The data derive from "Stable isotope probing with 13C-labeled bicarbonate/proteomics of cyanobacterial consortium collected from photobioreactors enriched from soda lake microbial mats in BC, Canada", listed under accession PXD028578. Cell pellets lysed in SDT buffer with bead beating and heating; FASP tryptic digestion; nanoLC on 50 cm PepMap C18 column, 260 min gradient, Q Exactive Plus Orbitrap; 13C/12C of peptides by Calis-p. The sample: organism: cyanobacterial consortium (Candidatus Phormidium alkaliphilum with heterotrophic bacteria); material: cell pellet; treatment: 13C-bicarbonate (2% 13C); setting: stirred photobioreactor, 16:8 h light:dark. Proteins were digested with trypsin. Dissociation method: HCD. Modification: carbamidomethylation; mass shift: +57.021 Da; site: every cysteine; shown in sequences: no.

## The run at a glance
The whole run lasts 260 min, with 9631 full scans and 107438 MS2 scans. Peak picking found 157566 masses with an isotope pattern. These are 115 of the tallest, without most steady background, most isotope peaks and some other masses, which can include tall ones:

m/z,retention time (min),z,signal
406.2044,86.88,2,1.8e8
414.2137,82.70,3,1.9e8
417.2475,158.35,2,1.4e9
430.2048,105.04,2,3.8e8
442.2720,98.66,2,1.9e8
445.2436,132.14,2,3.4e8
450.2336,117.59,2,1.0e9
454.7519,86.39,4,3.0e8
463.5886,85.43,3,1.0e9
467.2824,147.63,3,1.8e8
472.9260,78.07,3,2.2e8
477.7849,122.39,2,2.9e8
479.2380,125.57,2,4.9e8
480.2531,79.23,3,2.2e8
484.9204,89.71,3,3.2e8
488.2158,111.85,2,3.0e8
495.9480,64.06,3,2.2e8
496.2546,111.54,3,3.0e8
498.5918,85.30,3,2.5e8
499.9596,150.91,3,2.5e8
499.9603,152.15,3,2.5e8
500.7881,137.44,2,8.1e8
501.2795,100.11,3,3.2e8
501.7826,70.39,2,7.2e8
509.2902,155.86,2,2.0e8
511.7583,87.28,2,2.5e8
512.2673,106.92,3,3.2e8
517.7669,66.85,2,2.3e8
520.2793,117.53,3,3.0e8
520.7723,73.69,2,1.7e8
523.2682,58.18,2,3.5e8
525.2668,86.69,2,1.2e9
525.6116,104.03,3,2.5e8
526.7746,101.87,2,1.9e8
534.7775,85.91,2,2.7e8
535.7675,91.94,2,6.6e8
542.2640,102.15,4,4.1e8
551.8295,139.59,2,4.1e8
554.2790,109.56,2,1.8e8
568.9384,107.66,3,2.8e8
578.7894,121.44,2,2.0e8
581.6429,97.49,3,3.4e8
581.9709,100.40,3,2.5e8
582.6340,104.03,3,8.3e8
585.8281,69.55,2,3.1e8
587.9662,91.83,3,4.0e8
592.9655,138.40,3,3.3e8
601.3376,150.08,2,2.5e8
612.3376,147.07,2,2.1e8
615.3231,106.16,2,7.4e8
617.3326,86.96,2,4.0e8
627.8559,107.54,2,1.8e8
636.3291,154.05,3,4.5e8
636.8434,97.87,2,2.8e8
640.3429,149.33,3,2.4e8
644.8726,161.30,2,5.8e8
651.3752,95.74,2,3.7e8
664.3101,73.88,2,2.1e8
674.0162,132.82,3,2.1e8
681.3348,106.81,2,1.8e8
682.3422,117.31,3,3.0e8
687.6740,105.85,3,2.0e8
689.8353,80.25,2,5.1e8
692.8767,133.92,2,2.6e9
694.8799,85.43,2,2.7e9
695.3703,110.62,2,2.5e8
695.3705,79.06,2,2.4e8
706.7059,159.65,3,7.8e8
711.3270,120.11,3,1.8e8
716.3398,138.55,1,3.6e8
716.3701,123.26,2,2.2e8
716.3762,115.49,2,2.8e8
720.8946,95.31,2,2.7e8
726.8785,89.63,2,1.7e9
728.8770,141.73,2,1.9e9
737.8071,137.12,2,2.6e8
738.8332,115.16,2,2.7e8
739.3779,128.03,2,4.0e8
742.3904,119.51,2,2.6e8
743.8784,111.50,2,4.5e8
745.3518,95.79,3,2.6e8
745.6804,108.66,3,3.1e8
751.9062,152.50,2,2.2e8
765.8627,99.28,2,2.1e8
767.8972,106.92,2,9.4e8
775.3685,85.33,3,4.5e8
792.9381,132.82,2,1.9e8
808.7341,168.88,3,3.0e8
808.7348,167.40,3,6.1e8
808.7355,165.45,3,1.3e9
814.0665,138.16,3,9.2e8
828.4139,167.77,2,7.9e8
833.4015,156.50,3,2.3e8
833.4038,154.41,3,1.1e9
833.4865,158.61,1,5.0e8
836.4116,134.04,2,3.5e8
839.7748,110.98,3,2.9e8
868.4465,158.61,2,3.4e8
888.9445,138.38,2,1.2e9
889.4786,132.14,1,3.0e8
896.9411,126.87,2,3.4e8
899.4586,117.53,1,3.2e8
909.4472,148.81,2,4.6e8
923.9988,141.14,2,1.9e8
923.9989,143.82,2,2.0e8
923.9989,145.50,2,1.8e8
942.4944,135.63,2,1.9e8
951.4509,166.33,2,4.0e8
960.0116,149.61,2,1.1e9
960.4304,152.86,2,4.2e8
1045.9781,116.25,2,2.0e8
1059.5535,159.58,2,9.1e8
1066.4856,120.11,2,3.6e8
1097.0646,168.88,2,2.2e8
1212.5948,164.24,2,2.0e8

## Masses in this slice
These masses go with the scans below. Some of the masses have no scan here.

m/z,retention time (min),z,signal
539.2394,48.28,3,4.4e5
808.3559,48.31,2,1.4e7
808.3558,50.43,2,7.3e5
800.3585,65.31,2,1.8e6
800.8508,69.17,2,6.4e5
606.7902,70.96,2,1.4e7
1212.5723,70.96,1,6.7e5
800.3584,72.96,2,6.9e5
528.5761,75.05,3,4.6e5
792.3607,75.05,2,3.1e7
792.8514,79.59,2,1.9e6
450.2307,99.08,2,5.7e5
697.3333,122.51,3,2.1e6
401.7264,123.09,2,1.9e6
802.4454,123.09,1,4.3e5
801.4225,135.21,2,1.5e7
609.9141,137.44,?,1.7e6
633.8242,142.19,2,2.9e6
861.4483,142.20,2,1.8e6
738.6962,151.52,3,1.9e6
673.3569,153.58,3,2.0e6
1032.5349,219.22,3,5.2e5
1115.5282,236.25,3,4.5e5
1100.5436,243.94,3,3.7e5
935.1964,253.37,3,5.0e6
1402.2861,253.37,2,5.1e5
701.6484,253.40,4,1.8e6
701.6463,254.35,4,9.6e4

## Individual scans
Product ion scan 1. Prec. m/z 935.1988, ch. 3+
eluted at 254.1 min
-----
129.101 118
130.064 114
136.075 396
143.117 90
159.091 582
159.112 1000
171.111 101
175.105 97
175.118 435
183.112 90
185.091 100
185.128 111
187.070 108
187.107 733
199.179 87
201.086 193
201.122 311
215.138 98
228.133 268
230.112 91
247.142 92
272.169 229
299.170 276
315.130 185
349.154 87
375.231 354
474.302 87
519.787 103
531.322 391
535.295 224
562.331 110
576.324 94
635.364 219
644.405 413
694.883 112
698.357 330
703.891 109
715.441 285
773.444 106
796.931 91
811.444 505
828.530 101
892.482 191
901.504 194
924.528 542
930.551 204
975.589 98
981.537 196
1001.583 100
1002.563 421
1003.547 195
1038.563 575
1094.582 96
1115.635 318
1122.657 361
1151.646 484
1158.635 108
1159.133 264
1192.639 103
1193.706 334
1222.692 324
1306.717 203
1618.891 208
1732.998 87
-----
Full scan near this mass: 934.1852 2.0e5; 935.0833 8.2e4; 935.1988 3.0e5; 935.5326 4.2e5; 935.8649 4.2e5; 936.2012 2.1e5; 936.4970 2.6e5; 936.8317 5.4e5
Fragment annotation: y2 +VG 175.105 | y6 644.405 | y7 +A 715.441 | y8 +L 828.530 | y9 +F 975.589 | y10 +F 1122.657 | y11 +A 1193.706 | b2 +AV 171.111 | b3 +G 228.133 | b6 +VAH 535.295 | b7 +Y 698.357 | b8 +L 811.444 | b9 +L 924.528 | b10 +G 981.537 | b11 +G 1038.563 | b11(2+) 519.787 | b12 +I 1151.646 | b12(2+) 576.324 | b13 +A 1222.692 | b22(2+) 1158.635 | b15-H2O(2+) 703.891 | b16-H2O(2+) 796.931 | b25-NH3(2+) 1306.717 | a2 143.117 | SV-CO internal 159.112 | IS-H2O internal 183.112 | IA internal 185.128 | SV internal 187.107 | IS internal 201.122 | GGIA internal 299.170 | immonium Y 136.075 | immonium W 159.091 | b22(2+)+i 1159.133
Proposed peptides:
1. AVGVAHYLLGGIATTWAFFLARIISVG	0.90

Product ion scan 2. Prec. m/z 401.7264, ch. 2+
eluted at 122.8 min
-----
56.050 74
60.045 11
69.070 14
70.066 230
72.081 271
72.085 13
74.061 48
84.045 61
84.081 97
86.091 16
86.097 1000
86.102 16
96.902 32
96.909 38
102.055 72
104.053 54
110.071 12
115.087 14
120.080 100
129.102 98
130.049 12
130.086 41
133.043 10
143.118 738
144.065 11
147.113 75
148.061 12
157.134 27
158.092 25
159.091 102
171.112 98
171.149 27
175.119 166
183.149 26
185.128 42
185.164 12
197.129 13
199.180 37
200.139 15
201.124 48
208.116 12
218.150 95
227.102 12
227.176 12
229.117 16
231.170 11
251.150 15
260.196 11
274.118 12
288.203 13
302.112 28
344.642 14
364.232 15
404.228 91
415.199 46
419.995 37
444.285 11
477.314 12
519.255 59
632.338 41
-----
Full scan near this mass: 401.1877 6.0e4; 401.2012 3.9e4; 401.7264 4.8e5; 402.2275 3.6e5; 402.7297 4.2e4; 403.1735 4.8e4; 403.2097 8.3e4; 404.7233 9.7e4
Fragment annotation: y1 +K 147.113 | y2 +A 218.150 | y3 +W 404.228 | y4 +D 519.255 | y5 +I 632.338 | b2 +GL 171.112 | y1-H2O 129.102 | y1-NH3 130.086 | y2-H2O 200.139 | y2-NH3 201.124 | a2 143.118 | LI-CO internal 199.180 | LI internal 227.176 | ID internal 229.117 | DW-CO internal 274.118 | DW internal 302.112 | IDW internal 415.199 | immonium K-NH3 84.081 | immonium L/I 86.097 | immonium W 159.091
Proposed peptides:
1. GLIDWAK	0.98

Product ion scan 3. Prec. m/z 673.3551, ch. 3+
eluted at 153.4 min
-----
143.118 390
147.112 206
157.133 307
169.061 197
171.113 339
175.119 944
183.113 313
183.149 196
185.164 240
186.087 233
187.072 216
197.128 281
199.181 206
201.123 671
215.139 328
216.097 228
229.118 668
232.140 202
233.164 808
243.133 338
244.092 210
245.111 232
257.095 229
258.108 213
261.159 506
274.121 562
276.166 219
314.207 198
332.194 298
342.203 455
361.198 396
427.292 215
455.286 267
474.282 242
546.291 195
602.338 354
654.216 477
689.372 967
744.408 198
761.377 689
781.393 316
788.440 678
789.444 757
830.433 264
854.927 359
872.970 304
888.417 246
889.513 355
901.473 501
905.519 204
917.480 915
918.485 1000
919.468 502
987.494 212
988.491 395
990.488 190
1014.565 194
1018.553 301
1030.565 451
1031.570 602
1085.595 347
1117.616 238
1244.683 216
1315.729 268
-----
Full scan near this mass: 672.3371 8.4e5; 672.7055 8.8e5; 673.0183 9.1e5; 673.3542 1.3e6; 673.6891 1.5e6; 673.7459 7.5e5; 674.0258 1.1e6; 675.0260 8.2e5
Fragment annotation: y1 +R 175.119 | y2 +W 361.198 | y3 +L 474.282 | y4 +Q 602.338 | y5 +S 689.372 | y6 +V 788.440 | y7 +E 917.480 | y8 +L 1030.565 | b2 +LC 274.121 | b8 888.417 | b9 +V 987.494 | VLE internal 342.203 | y6+i 789.444 | y7+i 918.485 | b9+i 988.491 | y8+i 1031.570
Proposed peptides:
1. LCSVDKANVLEVSQLWR with an M+1 precursor	0.98

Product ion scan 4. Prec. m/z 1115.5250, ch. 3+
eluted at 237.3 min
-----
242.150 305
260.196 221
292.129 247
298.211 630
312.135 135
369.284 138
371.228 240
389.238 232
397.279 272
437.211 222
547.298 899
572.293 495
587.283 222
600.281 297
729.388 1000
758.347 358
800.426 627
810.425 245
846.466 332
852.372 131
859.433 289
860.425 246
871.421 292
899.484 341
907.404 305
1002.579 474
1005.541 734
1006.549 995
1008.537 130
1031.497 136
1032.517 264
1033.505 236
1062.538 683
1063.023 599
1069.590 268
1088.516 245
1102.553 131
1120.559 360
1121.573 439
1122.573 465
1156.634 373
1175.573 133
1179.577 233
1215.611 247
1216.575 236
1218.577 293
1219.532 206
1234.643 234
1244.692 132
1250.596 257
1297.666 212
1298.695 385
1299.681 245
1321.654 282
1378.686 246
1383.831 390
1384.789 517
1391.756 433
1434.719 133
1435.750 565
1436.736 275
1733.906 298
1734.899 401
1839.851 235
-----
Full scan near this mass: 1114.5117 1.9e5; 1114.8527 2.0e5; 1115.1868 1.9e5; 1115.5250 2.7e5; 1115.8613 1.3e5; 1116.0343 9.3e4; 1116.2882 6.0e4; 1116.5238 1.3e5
Fragment annotation: y2 +IK 260.196 | y3 +E 389.238 | y8 1005.541 | y9 +D 1120.559 | y13 1434.719 | y19(2+) 1063.023 | y3-H2O 371.228 | y9-H2O 1102.553 | y8+i 1006.549
Proposed peptides:
1. SESYVM[Oxidation]TAFEGDVPMTFGGSLDPVCFIEIK with an M+2 precursor	0.45
2. SESYVMTAFEGDVPM[Oxidation]TFGGSLDPVCFIEIK with an M+2 precursor	0.15
The site of the modification is ambiguous.

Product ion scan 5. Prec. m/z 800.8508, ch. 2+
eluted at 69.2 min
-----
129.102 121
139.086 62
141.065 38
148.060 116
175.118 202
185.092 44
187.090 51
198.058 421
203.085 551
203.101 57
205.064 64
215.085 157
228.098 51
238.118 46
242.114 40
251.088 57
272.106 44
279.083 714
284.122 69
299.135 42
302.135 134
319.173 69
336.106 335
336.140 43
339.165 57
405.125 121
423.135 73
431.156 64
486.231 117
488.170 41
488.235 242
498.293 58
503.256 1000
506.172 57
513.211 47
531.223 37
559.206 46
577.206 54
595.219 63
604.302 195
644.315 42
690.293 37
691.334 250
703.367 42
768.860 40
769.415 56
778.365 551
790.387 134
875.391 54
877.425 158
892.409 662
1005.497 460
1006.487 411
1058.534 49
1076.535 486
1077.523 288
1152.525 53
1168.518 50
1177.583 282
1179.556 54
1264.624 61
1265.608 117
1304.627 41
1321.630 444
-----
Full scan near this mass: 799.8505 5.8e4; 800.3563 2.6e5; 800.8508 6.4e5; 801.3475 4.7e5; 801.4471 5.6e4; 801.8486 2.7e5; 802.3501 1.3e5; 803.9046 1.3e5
Fragment annotation: y1 +R 175.118 | y3 +GS 319.173 | y5 +PS 503.256 | y6 +T 604.302 | y7 +S 691.334 | y8 +S 778.365 | y9 +N 892.409 | y10 +L 1005.497 | y11 +A 1076.535 | y12 +T 1177.583 | y13 +S 1264.624 | y14 +G 1321.630 | b2 +M[Oxidation]M 279.083 | b3 +G 336.106 | b4 +S 423.135 | b6 +TA 595.219 | y5-NH3 486.231 | y9-NH3 875.391 | y11-H2O 1058.534 | b2-CH4SO 215.085 | b3-CH4SO 272.106 | b4-H2O 405.125 | b5-H2O 506.172 | b6-CH4SO 531.223 | b6-H2O 577.206 | b7-H2O 690.293 | a2 251.088 | PS internal 185.092 | PSG internal 242.114
Proposed peptides:
1. M[Oxidation]MGSTALNSSTPSGSR with an M+1 precursor	0.90

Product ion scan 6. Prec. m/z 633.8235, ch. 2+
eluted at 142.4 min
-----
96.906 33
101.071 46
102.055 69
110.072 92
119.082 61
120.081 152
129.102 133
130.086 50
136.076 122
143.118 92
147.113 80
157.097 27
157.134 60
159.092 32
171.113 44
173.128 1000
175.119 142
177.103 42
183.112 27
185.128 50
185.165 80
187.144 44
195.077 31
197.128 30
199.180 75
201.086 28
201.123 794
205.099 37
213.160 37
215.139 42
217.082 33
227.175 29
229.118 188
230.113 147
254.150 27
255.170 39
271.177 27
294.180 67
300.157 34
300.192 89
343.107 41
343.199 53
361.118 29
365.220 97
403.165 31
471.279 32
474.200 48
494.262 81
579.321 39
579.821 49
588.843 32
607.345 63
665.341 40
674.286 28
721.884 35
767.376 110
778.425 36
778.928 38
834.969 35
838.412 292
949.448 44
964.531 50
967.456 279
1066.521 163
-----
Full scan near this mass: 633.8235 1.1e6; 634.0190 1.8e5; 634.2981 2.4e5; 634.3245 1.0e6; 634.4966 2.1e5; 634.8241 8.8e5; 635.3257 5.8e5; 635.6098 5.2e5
Fragment annotation: y1 +K 147.113 | y2 +F 294.180 | y3 +A 365.220 | y4 +E 494.262 | y5 +L 607.345 | y6 +C 767.376 | y7 +A 838.412 | y8 +E 967.456 | y9 +V 1066.521 | b2 +SL 201.123 | b3 +V 300.192 | y1-H2O 129.102 | y1-NH3 130.086 | y8-H2O 949.448 | b2-H2O 183.112 | a2 173.128 | LV-CO internal 185.165 | EA internal 201.086 | LV internal 213.160 | VE internal 229.118 | VEA internal 300.157 | EAC-H2O internal 343.107 | EAC internal 361.118 | CLE internal 403.165 | EACL internal 474.200 | immonium E 102.055 | immonium F 120.081
Proposed peptides:
1. SLVEACLEAFK	0.99

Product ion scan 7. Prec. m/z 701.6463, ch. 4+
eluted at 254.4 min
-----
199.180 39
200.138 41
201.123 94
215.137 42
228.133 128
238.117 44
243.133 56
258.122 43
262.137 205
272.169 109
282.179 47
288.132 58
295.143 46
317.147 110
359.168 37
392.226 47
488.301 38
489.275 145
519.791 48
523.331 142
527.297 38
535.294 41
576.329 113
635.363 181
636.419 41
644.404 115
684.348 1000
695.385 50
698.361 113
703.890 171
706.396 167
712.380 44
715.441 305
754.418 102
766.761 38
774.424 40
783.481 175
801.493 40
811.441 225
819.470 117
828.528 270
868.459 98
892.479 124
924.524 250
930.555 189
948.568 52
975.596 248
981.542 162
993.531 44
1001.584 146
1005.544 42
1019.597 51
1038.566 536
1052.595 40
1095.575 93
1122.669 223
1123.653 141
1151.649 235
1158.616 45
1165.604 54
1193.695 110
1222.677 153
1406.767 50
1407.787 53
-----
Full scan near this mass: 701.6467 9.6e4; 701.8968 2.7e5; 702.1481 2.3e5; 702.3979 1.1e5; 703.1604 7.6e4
The same neutral mass as scan 1, at another charge and at about the same time. Recurring here: scan 1's b13, b22(2+), y6, y7, y8, y9, y10 and y11.
Fragment annotation: y3 +SVG 262.137 | y5 +II 488.301 | y6 +R 644.404 | y7 +A 715.441 | y8 +L 828.528 | y9 +F 975.596 | y10 +F 1122.669 | y11 +A 1193.695 | b3 +AVG 228.133 | b6 +VAH 535.294 | b7 +Y 698.361 | b8 +L 811.441 | b9 +L 924.524 | b10 +G 981.542 | b11 +G 1038.566 | b11(2+) 519.791 | b12 +I 1151.649 | b12(2+) 576.329 | b13 +A 1222.677 | b22(2+) 1158.616 | b15-H2O 1406.767 | b15-H2O(2+) 703.890 | a3 200.138 | a12 1123.653 | IS internal 201.123 | WA internal 258.122 | TW internal 288.132 | FF internal 295.143 | TWA internal 359.168 | HYLL internal 527.297
Proposed peptides:
1. AVGVAHYLLGGIATTWAFFLARIISVG	0.99

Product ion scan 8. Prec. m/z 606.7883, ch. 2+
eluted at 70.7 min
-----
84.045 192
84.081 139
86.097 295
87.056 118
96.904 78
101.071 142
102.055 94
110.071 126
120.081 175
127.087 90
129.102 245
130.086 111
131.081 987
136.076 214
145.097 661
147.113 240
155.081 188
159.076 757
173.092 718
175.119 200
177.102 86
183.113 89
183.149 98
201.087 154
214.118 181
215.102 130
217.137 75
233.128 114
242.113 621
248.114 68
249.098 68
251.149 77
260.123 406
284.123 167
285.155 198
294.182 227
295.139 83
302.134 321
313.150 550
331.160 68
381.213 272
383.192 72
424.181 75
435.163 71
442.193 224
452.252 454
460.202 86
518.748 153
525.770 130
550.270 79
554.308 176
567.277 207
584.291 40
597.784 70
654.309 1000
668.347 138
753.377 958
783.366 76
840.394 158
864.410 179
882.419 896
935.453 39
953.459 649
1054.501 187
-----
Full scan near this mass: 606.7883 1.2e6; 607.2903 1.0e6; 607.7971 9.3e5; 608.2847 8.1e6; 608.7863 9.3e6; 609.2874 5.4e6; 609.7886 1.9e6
Fragment annotation: y1 +K 147.113 | y2 +F 294.182 | y3 +S 381.213 | y4 +A 452.252 | y5 +D 567.277 | y6 +S 654.309 | y7 +V 753.377 | y8 +E 882.419 | y9 +A 953.459 | y10 +T 1054.501 | b2 +SA 159.076 | b3 +T 260.123 | b4 +A 331.160 | b5 +E 460.202 | y1-H2O 129.102 | y1-NH3 130.086 | y8-H2O 864.410 | y9-H2O 935.453 | y10-H2O(2+) 518.748 | b3-H2O 242.113 | b4-H2O 313.150 | b5-H2O 442.193 | a2 131.081 | p-H2O(2+) 597.784 | AT-CO internal 145.097 | AT-H2O internal 155.081 | AT internal 173.092 | AE internal 201.087 | TAE-H2O internal 284.123 | TAE internal 302.134 | immonium E-H2O 84.045 | immonium K-NH3 84.081 | immonium E 102.055 | immonium F 120.081
Proposed peptides:
1. SATAEVSDASFK	0.99

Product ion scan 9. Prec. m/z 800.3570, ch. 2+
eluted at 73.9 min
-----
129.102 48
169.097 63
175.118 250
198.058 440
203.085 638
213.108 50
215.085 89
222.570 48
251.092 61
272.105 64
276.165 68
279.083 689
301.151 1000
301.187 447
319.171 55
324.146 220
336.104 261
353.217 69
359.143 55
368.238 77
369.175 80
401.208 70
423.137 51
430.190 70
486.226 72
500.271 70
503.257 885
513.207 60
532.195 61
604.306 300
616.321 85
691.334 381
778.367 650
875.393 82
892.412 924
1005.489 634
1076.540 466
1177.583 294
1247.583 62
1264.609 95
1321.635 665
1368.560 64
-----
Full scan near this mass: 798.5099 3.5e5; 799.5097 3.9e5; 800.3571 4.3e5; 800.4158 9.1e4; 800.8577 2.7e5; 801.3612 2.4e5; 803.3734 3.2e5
Fragment annotation: y1 +R 175.118 | y3 +GS 319.171 | y5 +PS 503.257 | y6 +T 604.306 | y7 +S 691.334 | y8 +S 778.367 | y9 +N 892.412 | y10 +L 1005.489 | y11 +A 1076.540 | y12 +T 1177.583 | y13 +S 1264.609 | y14 +G 1321.635 | b2 +MM[Oxidation] 279.083 | b3 +G 336.104 | b4 +S 423.137 | y5-NH3 486.226 | y9-NH3 875.393 | y13-NH3 1247.583 | b2-CH4SO 215.085 | b3-CH4SO 272.105 | a2 251.092
Proposed peptides:
1. MM[Oxidation]GSTALNSSTPSGSR	0.50
2. M[Oxidation]MGSTALNSSTPSGSR	0.45
The site of the modification is ambiguous.

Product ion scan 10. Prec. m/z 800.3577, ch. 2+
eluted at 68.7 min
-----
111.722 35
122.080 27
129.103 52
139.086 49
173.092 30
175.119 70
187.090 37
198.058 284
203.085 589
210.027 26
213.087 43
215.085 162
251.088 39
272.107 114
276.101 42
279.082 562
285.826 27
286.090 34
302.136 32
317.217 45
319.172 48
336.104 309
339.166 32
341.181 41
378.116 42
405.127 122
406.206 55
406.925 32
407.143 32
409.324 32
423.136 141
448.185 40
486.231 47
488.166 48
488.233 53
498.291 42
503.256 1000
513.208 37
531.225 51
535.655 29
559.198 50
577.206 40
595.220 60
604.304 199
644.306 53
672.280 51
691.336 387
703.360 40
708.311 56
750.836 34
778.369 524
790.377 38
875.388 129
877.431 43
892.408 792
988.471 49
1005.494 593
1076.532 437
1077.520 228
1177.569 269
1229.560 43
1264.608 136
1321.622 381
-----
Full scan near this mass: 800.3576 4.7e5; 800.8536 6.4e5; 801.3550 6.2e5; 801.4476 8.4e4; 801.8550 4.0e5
Fragment annotation: y1 +R 175.119 | y3 +GS 319.172 | y4 +S 406.206 | y5 +P 503.256 | y6 +T 604.304 | y7 +S 691.336 | y8 +S 778.369 | y9 +N 892.408 | y10 +L 1005.494 | y11 +A 1076.532 | y12 +T 1177.569 | y13 +S 1264.608 | y14 +G 1321.622 | b2 +MM[Oxidation] 279.082 | b3 +G 336.104 | b4 +S 423.136 | b6 +TA 595.220 | b7 +L 708.311 | y5-NH3 486.231 | y9-NH3 875.388 | y10-NH3 988.471 | b2-CH4SO 215.085 | b3-CH4SO 272.107 | b4-H2O 405.127 | b6-CH4SO 531.225 | b6-H2O 577.206 | b7-CH4SO 644.306 | a2 251.088 | TA internal 173.092
Proposed peptides:
1. MM[Oxidation]GSTALNSSTPSGSR	0.50
2. M[Oxidation]MGSTALNSSTPSGSR	0.50
The site of the modification is ambiguous.

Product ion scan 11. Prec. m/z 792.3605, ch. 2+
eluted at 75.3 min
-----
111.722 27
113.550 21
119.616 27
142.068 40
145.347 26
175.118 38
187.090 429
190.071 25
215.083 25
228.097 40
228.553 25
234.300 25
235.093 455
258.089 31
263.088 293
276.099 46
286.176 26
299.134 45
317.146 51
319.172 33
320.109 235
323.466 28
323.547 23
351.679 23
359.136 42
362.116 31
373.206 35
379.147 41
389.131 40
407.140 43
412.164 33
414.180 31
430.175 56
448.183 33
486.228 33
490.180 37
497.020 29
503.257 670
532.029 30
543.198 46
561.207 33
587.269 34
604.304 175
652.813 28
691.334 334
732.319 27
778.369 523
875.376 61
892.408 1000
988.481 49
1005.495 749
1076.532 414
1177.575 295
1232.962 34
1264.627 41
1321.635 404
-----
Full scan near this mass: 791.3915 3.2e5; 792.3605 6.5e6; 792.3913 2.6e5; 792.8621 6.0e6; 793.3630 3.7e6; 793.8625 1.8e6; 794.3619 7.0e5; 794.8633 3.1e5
Fragment annotation: y1 +R 175.118 | y3 +GS 319.172 | y5 +PS 503.257 | y6 +T 604.304 | y7 +S 691.334 | y8 +S 778.369 | y9 +N 892.408 | y10 +L 1005.495 | y11 +A 1076.532 | y12 +T 1177.575 | y14 +GS 1321.635 | b2 +MM 263.088 | b3 +G 320.109 | b4 +S 407.140 | y5-NH3 486.228 | y14-NH3(2+) 652.813 | b4-H2O 389.131 | b5-H2O 490.180 | b9-H2O 875.376 | a2 235.093 | a4 379.147 | MGS-H2O internal 258.089 | MGS internal 276.099 | TAL internal 286.176 | GSTA internal 317.146 | STAL internal 373.206
Proposed peptides:
1. MMGSTALNSSTPSGSR	0.99

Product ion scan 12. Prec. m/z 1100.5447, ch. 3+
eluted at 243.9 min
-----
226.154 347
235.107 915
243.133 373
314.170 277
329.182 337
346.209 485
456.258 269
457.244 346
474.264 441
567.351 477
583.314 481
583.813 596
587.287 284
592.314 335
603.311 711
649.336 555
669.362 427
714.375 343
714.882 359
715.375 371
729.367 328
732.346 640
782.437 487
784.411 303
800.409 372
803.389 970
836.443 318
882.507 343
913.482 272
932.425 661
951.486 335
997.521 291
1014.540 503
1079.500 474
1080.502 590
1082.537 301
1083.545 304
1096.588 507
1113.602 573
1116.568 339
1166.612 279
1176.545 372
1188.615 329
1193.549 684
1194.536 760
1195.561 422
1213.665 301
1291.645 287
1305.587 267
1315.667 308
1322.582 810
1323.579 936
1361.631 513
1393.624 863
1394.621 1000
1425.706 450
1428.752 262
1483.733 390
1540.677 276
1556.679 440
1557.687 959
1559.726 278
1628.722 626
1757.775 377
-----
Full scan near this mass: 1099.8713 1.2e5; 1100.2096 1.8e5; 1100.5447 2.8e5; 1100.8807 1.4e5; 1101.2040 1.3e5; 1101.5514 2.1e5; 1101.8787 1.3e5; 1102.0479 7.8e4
Fragment annotation: y3 +QAK 346.209 | y4 +Q 474.264 | y5 +E 603.311 | y6 +E 732.346 | y7 +A 803.389 | y8 +E 932.425 | y9 +F 1079.500 | y10 +N 1193.549 | y11 +E 1322.582 | y12 +A 1393.624 | y13 +Y 1556.679 | b6 669.362 | b7 +L 782.437 | b9 +SQ 997.521 | b10 +V 1096.588 | b11(2+) +S 592.314 | b13(2+) +ML 714.375 | y3-NH3 329.182 | y4-H2O 456.258 | y4-NH3 457.244 | y26-H2O(2+) 1483.733 | b11-NH3 1166.612 | b11-H2O(2+) 583.314 | b11-NH3(2+) 583.813 | b12-NH3(2+) 649.336 | PK internal 226.154 | AY internal 235.107 | LE internal 243.133 | LEA internal 314.170 | PKEVL internal 567.351 | b13(2+)+i 714.882 | y9+i 1080.502 | y11+i 1323.579 | y12+i 1394.621 | y13+i 1557.687
Proposed peptides:
1. TNPKEVLSQVSMLLEAYAENFEAEEQQAK with an M+3 precursor	0.99

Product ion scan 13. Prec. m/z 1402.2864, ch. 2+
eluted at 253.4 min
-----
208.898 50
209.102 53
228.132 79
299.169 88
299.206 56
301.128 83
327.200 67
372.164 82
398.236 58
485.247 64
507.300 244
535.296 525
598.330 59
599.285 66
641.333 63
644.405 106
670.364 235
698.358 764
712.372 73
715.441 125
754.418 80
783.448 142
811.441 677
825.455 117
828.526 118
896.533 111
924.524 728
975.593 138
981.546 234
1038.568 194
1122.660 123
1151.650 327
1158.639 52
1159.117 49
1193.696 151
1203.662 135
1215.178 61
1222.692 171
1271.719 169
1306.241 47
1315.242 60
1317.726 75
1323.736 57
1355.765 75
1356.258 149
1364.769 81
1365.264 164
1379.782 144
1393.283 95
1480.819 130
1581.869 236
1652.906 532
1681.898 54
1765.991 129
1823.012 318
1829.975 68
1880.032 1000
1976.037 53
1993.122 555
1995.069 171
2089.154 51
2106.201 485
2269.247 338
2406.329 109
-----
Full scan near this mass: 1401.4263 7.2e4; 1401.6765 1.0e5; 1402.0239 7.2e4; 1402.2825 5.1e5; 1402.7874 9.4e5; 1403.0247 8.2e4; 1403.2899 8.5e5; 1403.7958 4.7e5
The same neutral mass as scan 7, in a different charge state. The peaks in common include that scan's b13, b22(2+), y6, y7, y8, y9, y10 and y11.
Fragment annotation: y6 644.405 | y7 +A 715.441 | y8 +L 828.526 | y9 +F 975.593 | y10 +F 1122.660 | y11 +A 1193.696 | y12 +W 1379.782 | y13 +T 1480.819 | y14 +T 1581.869 | y15 +A 1652.906 | y16 +I 1765.991 | y17 +G 1823.012 | y18 +G 1880.032 | y19 +L 1993.122 | y20 +L 2106.201 | y21 +Y 2269.247 | y22 +H 2406.329 | y22(2+) 1203.662 | b3 +AVG 228.132 | b4 +V 327.200 | b5 +A 398.236 | b6 +H 535.296 | b7 +Y 698.358 | b8 +L 811.441 | b9 +L 924.524 | b10 +G 981.546 | b11 +G 1038.568 | b12 +I 1151.650 | b13 +A 1222.692 | b14 +T 1323.736 | b17 +TWA 1681.898 | b19 +FF 1976.037 | b22(2+) +LAR 1158.639 | b23(2+) +I 1215.178 | b24(2+) +I 1271.719 | b26(2+) +SV 1364.769 | b26-H2O(2+) 1355.765 | b26-NH3(2+) 1356.258 | a4 299.206 | a6 507.300 | a7 670.364 | a8 783.448 | a9 896.533 | p-H2O(2+) 1393.283 | AH internal 209.102 | GGIA internal 299.169 | HY internal 301.128 | AHY internal 372.164 | AHYL internal 485.247 | b26(2+)+i 1365.264
Proposed peptides:
1. AVGVAHYLLGGIATTWAFFLARIISVG	0.99

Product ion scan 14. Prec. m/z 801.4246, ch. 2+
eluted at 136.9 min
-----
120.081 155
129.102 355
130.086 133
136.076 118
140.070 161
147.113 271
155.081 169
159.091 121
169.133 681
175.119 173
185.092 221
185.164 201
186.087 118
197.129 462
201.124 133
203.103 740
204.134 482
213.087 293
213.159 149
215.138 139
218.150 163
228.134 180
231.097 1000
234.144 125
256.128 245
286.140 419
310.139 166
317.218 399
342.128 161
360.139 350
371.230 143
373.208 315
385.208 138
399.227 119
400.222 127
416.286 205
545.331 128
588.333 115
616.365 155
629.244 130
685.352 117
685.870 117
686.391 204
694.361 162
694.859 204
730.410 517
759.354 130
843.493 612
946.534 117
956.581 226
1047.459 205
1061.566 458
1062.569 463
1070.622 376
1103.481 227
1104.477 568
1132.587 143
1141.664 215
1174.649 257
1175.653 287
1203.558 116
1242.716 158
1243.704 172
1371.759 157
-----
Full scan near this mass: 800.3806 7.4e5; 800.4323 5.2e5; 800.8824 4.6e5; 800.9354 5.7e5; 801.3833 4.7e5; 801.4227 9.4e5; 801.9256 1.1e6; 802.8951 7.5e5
Fragment annotation: y1 +K 147.113 | y2 +A 218.150 | y5 +E[Methyl]AL 545.331 | y6 +A 616.365 | y7 +N 730.410 | y8 +I 843.493 | y9 +L 956.581 | y10 +N 1070.622 | y11 +A 1141.664 | y12 +T 1242.716 | y13 +E 1371.759 | y13(2+) 686.391 | b2 +TE 231.097 | b3 +E 360.139 | b7 759.354 | y1-H2O 129.102 | y1-NH3 130.086 | y2-NH3 201.124 | b2-H2O 213.087 | b3-H2O 342.128 | b6-NH3 629.244 | a2 203.103 | AE[Methyl]A internal 286.140 | AE[Methyl]AL internal 399.227 | TANL internal 400.222
Proposed peptides:
1. TEETANLINAE[Methyl]ALAK	0.30

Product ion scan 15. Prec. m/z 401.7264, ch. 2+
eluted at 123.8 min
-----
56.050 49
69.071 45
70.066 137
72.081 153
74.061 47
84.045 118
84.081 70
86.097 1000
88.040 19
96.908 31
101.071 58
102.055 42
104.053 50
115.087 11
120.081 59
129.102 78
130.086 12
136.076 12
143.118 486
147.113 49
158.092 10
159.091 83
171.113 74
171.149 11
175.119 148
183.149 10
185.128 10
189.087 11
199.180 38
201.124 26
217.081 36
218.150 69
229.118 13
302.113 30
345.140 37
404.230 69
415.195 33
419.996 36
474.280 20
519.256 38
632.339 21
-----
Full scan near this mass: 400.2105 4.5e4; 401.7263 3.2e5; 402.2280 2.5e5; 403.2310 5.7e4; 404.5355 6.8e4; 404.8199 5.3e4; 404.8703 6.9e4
The same precursor as scan 2. Recurring here: scan 2's b2, y1, y2, y3, y4 and y5.
Fragment annotation: y1 +K 147.113 | y2 +A 218.150 | y3 +W 404.230 | y4 +D 519.256 | y5 +I 632.339 | b2 +GL 171.113 | y1-H2O 129.102 | y1-NH3 130.086 | y2-NH3 201.124 | a2 143.118 | ID internal 229.118 | DW internal 302.113 | IDW internal 415.195 | immonium K-NH3 84.081 | immonium L/I 86.097 | immonium D 88.040 | immonium W 159.091
Proposed peptides:
1. GLIDWAK	0.98

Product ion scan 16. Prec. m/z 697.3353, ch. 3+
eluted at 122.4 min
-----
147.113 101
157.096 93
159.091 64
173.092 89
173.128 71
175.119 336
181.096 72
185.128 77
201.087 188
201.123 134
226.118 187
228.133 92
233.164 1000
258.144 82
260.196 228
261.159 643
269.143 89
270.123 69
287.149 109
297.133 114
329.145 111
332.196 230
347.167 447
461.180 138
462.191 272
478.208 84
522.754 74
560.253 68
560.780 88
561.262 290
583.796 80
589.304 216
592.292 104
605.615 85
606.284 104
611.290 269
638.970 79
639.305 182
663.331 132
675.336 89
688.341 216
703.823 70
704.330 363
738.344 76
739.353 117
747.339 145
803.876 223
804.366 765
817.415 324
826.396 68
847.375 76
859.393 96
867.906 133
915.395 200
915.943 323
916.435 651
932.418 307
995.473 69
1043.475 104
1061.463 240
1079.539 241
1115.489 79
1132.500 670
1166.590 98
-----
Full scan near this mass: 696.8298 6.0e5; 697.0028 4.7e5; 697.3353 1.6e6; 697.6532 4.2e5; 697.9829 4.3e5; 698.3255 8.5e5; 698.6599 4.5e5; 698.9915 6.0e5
Fragment annotation: y1 +R 175.119 | y9(2+) 560.780 | y12(2+) +EID 739.353 | y13(2+) +E 803.876 | y14(2+) +Q 867.906 | y15(2+) +P 916.435 | y15(3+) 611.290 | y17(2+) +GT 995.473 | b2 +VG 157.096 | b3 +T 258.144 | y14-NH3(2+) 859.393
Proposed peptides:
1. VGTPQEEIDRLNQEMSSR with an M+1 precursor	0.90

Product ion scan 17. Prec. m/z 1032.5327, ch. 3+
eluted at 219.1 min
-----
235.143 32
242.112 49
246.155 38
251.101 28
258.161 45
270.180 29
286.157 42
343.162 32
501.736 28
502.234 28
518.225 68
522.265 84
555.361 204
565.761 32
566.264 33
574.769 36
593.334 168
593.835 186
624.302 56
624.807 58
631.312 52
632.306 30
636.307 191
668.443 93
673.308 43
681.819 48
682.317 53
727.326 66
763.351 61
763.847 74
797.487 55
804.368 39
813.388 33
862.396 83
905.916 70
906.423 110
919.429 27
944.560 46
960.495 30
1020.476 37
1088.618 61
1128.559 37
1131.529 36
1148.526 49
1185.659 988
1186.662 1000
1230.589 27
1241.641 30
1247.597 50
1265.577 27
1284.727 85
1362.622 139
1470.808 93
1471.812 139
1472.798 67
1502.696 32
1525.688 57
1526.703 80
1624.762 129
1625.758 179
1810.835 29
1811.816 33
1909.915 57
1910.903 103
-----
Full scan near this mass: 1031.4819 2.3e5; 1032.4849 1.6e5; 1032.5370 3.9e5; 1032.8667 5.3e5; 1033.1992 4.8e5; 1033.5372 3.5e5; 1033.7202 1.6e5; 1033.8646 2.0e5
Fragment annotation: y2 +AR 246.155 | y5 +PLV 555.361 | y6 +I 668.443 | y7 +E 797.487 | y8 +F 944.560 | y10 +GS 1088.618 | y11 +P 1185.659 | y11(2+) 593.334 | y12 +V 1284.727 | y13 +W 1470.808 | b5 522.265 | b6 +N 636.307 | b8 +PE 862.396 | b9 +G 919.429 | b10 +T 1020.476 | b11 +Q 1148.526 | b11(2+) 574.769 | b12 +V 1247.597 | b12(2+) 624.302 | b13 +D 1362.622 | b13(2+) 681.819 | b14 +Y 1525.688 | b14(2+) 763.351 | b15 +V 1624.762 | b16 +W 1810.835 | b16(2+) 905.916 | b17 +V 1909.915 | b10-H2O(2+) 501.736 | b10-NH3(2+) 502.234 | b11-H2O(2+) 565.761 | b11-NH3(2+) 566.264 | b12-NH3 1230.589 | b13-NH3(2+) 673.308 | b15-NH3(2+) 804.368 | PGS internal 242.112 | VW-CO internal 258.161 | VW internal 286.157 | QVD internal 343.162 | PGSFE internal 518.225 | PGSFEI internal 631.312 | y11(2+)+i 593.835 | b12(2+)+i 624.807 | b13(2+)+i 682.317 | b14(2+)+i 763.847 | b16(2+)+i 906.423 | y11+i 1186.662 | y13+i 1471.812 | b14+i 1526.703 | b15+i 1625.758 | b17+i 1910.903
Proposed peptides:
1. HGIDVNPEGTQVDYVWVPGSFEIPLVAR with an M+1 precursor	0.99

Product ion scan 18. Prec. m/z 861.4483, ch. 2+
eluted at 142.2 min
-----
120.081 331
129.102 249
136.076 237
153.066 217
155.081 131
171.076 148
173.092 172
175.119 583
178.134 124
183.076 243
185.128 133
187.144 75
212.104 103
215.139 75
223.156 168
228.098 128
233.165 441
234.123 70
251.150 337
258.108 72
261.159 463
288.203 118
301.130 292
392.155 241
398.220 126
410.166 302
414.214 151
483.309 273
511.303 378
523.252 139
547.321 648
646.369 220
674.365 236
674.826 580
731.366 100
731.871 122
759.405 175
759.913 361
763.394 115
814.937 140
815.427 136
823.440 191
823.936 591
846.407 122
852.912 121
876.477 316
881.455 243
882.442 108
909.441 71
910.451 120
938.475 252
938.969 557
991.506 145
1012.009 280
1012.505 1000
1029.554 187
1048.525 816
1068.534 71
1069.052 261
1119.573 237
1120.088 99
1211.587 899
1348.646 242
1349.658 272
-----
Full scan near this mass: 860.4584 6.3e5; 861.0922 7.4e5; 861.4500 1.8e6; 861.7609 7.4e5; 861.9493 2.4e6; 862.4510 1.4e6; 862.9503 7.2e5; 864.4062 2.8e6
Fragment annotation: y1 +R 175.119 | y2 +L 288.203 | y5 +GTT 547.321 | y7 +TD 763.394 | y8 +L 876.477 | y9 +D 991.506 | y10 +G 1048.525 | y11 +Y 1211.587 | y12 +H 1348.646 | y12(2+) 674.826 | y13(2+) +L 731.366 | b2 +LF 261.159 | b4 +LH 511.303 | b5 +Y 674.365 | b7 +GD 846.407 | a2 233.165 | a4 483.309 | a5 646.369 | LT-CO internal 187.144 | LT internal 215.139 | LH-CO internal 223.156 | LH internal 251.150 | HY internal 301.130 | FLH internal 398.220 | LHY internal 414.214 | immonium F 120.081 | immonium Y 136.076 | y13(2+)+i 731.871 | y12+i 1349.658
Proposed peptides:
1. LFLHYGDLTDGTTLR	0.99

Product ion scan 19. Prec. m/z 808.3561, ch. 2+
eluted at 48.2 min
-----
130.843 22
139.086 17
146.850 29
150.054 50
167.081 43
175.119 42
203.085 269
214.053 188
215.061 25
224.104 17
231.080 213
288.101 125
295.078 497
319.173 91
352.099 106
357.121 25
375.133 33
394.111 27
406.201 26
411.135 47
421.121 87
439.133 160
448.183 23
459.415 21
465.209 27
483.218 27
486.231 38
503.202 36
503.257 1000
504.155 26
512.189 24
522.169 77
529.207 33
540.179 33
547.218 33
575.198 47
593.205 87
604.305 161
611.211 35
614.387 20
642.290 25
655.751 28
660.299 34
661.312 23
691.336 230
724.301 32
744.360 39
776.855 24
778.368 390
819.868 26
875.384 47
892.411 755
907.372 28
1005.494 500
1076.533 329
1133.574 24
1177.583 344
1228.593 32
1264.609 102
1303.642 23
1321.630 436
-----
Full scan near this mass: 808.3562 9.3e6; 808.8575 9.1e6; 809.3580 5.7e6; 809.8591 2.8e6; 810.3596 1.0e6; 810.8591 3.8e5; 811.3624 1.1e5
Against scan 11, the neutral mass is about 31.99 Da heavier. The peaks in common include that scan's y6, y7, y8, y9, y10, y11, y12 and y14. Shifted by that mass: scan 11's b2 to 295.078, b3 to 352.099, b4 to 439.133.
Fragment annotation: y1 +R 175.119 | y3 +GS 319.173 | y4 +S 406.201 | y5 +P 503.257 | y6 +T 604.305 | y7 +S 691.336 | y8 +S 778.368 | y9 +N 892.411 | y10 +L 1005.494 | y11 +A 1076.533 | y12 +T 1177.583 | y13 +S 1264.609 | y14 +G 1321.630 | b2 +M[Oxidation]M[Oxidation] 295.078 | b3 +G 352.099 | b4 +S 439.133 | b5 +T 540.179 | b6 +A 611.211 | b7 +L 724.301 | y5-NH3 486.231 | y9-NH3 875.384 | b2-CH4SO 231.080 | b3-CH4SO 288.101 | b4-CH4SO 375.133 | b4-H2O 421.121 | b5-H2O 522.169 | b6-CH4SO 547.218 | b6-H2O 593.205 | b7-CH4SO 660.299 | b9-H2O 907.372 | a4 411.135
Proposed peptides:
1. M[Oxidation]M[Oxidation]GSTALNSSTPSGSR	0.99

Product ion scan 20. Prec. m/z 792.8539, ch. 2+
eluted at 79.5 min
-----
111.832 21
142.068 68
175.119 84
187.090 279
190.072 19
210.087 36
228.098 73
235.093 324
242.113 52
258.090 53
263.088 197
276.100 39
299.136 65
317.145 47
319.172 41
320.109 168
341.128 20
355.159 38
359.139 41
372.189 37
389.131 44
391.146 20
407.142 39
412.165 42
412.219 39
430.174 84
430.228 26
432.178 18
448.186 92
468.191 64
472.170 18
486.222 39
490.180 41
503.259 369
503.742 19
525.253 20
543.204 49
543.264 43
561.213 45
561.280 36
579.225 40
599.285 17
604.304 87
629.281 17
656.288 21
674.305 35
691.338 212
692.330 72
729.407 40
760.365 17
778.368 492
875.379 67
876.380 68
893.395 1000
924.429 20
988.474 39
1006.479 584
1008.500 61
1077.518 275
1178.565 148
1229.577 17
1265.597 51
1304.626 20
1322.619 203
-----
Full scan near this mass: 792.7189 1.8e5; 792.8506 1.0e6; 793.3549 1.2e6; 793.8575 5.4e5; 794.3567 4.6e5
Against scan 11, the neutral mass is about 0.99 Da heavier. Recurring here: scan 11's b3, b4, y1, y3, y5, y6, y7 and y8. Shifted by that mass: scan 11's y9 to 893.395, y10 to 1006.479, y11 to 1077.518, y12 to 1178.565, y14 to 1322.619.
Fragment annotation: y1 +R 175.119 | y3 +GS 319.172 | y5 +PS 503.259 | y6 +T 604.304 | y7 +S 691.338 | y8 +S 778.368 | y9 +N[Deamidated] 893.395 | y10 +L 1006.479 | y10(2+) 503.742 | y11 +A 1077.518 | y12 +T 1178.565 | y13 +S 1265.597 | y14 +G 1322.619 | b2 +MM 263.088 | b3 +G 320.109 | b4 +S 407.142 | b6 +TA 579.225 | y8-H2O 760.365 | y9-H2O 875.379 | y10-H2O 988.474 | b4-H2O 389.131 | b5-H2O 490.180 | b6-H2O 561.213 | b7-H2O 674.305 | a2 235.093 | PSG internal 242.113 | MGS-H2O internal 258.090 | MGS internal 276.100 | GSTA internal 317.145 | N[Deamidated]SST internal 391.146 | y9-H2O+i 876.380
Proposed peptides:
1. MMGSTALN[Deamidated]SSTPSGSR	0.99

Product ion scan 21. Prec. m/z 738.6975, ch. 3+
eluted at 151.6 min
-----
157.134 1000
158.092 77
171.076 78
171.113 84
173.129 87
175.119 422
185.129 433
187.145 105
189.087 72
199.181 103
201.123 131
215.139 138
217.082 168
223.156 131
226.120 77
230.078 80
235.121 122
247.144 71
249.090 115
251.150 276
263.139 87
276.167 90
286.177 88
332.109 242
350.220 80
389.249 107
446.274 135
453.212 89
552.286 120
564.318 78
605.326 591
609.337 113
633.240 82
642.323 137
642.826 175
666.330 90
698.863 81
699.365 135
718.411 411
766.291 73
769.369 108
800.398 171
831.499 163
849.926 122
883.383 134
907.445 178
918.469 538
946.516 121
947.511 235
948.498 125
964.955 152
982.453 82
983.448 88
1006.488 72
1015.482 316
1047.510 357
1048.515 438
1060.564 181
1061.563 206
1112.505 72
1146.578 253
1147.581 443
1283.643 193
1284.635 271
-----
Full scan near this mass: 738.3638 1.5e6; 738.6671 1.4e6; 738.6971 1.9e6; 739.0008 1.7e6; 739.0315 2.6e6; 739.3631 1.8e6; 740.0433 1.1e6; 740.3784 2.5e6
Fragment annotation: y1 +R 175.119 | y4 +EFL 564.318 | y7 +PQE 918.469 | y8 +E 1047.510 | y9 +V 1146.578 | y10 +H 1283.643 | y10(2+) 642.323 | y11(2+) +I 698.863 | b2 +AL 185.129 | b3 +T 286.177 | y1-NH3 158.092 | a2 157.134 | TDD internal 332.109 | IHV internal 350.220 | SDIH internal 453.212 | y10(2+)+i 642.826 | y11(2+)+i 699.365 | y8+i 1048.515 | y9+i 1147.581 | y10+i 1284.635
Proposed peptides:
1. ALTDDVSDIHVEPQEEFLR with an M+1 precursor	0.99

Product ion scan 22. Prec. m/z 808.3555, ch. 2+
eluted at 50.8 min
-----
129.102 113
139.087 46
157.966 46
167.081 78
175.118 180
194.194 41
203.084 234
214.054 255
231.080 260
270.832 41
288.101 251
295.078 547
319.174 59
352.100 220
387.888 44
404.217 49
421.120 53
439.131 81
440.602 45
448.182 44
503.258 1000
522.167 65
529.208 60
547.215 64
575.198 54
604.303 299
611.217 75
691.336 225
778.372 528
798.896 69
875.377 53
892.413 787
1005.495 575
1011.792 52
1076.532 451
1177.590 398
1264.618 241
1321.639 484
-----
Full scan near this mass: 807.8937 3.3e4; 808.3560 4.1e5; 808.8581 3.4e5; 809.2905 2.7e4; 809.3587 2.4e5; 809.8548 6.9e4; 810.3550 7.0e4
Same precursor as scan 19, but 3 min later. Shared peaks include scan 19's y7, y8, y9, y10, y11, y12, y13 and y14.
Fragment annotation: y1 +R 175.118 | y3 +GS 319.174 | y5 +PS 503.258 | y6 +T 604.303 | y7 +S 691.336 | y8 +S 778.372 | y9 +N 892.413 | y10 +L 1005.495 | y11 +A 1076.532 | y12 +T 1177.590 | y13 +S 1264.618 | y14 +G 1321.639 | b2 +M[Oxidation]M[Oxidation] 295.078 | b3 +G 352.100 | b4 +S 439.131 | b6 +TA 611.217 | y9-NH3 875.377 | b2-CH4SO 231.080 | b3-CH4SO 288.101 | b4-H2O 421.120 | b5-H2O 522.167 | b6-CH4SO 547.215
Proposed peptides:
1. M[Oxidation]M[Oxidation]GSTALNSSTPSGSR	0.99

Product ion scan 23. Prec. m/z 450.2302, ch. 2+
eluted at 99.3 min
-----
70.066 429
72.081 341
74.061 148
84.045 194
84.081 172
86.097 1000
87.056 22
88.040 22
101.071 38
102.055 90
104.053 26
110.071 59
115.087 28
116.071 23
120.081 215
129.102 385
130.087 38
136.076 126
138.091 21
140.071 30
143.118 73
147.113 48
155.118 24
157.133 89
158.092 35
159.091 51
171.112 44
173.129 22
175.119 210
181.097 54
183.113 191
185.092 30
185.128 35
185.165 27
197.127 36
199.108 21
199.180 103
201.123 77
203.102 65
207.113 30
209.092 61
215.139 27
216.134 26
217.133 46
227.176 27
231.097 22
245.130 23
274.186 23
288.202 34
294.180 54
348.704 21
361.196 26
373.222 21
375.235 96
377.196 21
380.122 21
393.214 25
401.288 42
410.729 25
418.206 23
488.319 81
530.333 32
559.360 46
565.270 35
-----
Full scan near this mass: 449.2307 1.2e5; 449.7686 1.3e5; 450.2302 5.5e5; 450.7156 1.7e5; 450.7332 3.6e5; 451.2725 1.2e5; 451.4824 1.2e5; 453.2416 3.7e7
Fragment annotation: no ion series assigned
Proposed peptides: unidentified

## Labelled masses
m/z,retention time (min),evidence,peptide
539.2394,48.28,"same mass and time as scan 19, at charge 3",M[Oxidation]M[Oxidation]GSTALNSSTPSGSR
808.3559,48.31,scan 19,M[Oxidation]M[Oxidation]GSTALNSSTPSGSR
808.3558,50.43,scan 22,M[Oxidation]M[Oxidation]GSTALNSSTPSGSR
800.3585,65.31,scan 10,MM[Oxidation]GSTALNSSTPSGSR (site uncertain)
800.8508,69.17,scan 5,M[Oxidation]MGSTALNSSTPSGSR with an M+1 precursor
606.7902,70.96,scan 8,SATAEVSDASFK
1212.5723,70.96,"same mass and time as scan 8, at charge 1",SATAEVSDASFK
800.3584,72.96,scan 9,MM[Oxidation]GSTALNSSTPSGSR (site uncertain)
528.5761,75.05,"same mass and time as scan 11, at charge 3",MMGSTALNSSTPSGSR
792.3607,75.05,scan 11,MMGSTALNSSTPSGSR
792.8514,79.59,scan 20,MMGSTALN[Deamidated]SSTPSGSR
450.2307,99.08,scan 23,not assigned
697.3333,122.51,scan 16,VGTPQEEIDRLNQEMSSR with an M+1 precursor
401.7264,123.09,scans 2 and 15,GLIDWAK
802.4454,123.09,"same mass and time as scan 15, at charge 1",GLIDWAK
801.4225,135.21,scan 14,TEETANLINAE[Methyl]ALAK (only a guess)
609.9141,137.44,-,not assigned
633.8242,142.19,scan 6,SLVEACLEAFK
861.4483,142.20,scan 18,LFLHYGDLTDGTTLR
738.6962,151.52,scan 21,ALTDDVSDIHVEPQEEFLR with an M+1 precursor
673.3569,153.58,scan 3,LCSVDKANVLEVSQLWR with an M+1 precursor
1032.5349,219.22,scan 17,HGIDVNPEGTQVDYVWVPGSFEIPLVAR with an M+1 precursor
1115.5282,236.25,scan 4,SESYVM[Oxidation]TAFEGDVPMTFGGSLDPVCFIEIK with an M+2 precursor (only a guess)
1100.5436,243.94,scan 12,TNPKEVLSQVSMLLEAYAENFEAEEQQAK with an M+3 precursor
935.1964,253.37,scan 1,AVGVAHYLLGGIATTWAFFLARIISVG
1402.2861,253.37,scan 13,AVGVAHYLLGGIATTWAFFLARIISVG
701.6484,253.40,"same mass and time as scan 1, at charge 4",AVGVAHYLLGGIATTWAFFLARIISVG
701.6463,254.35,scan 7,AVGVAHYLLGGIATTWAFFLARIISVG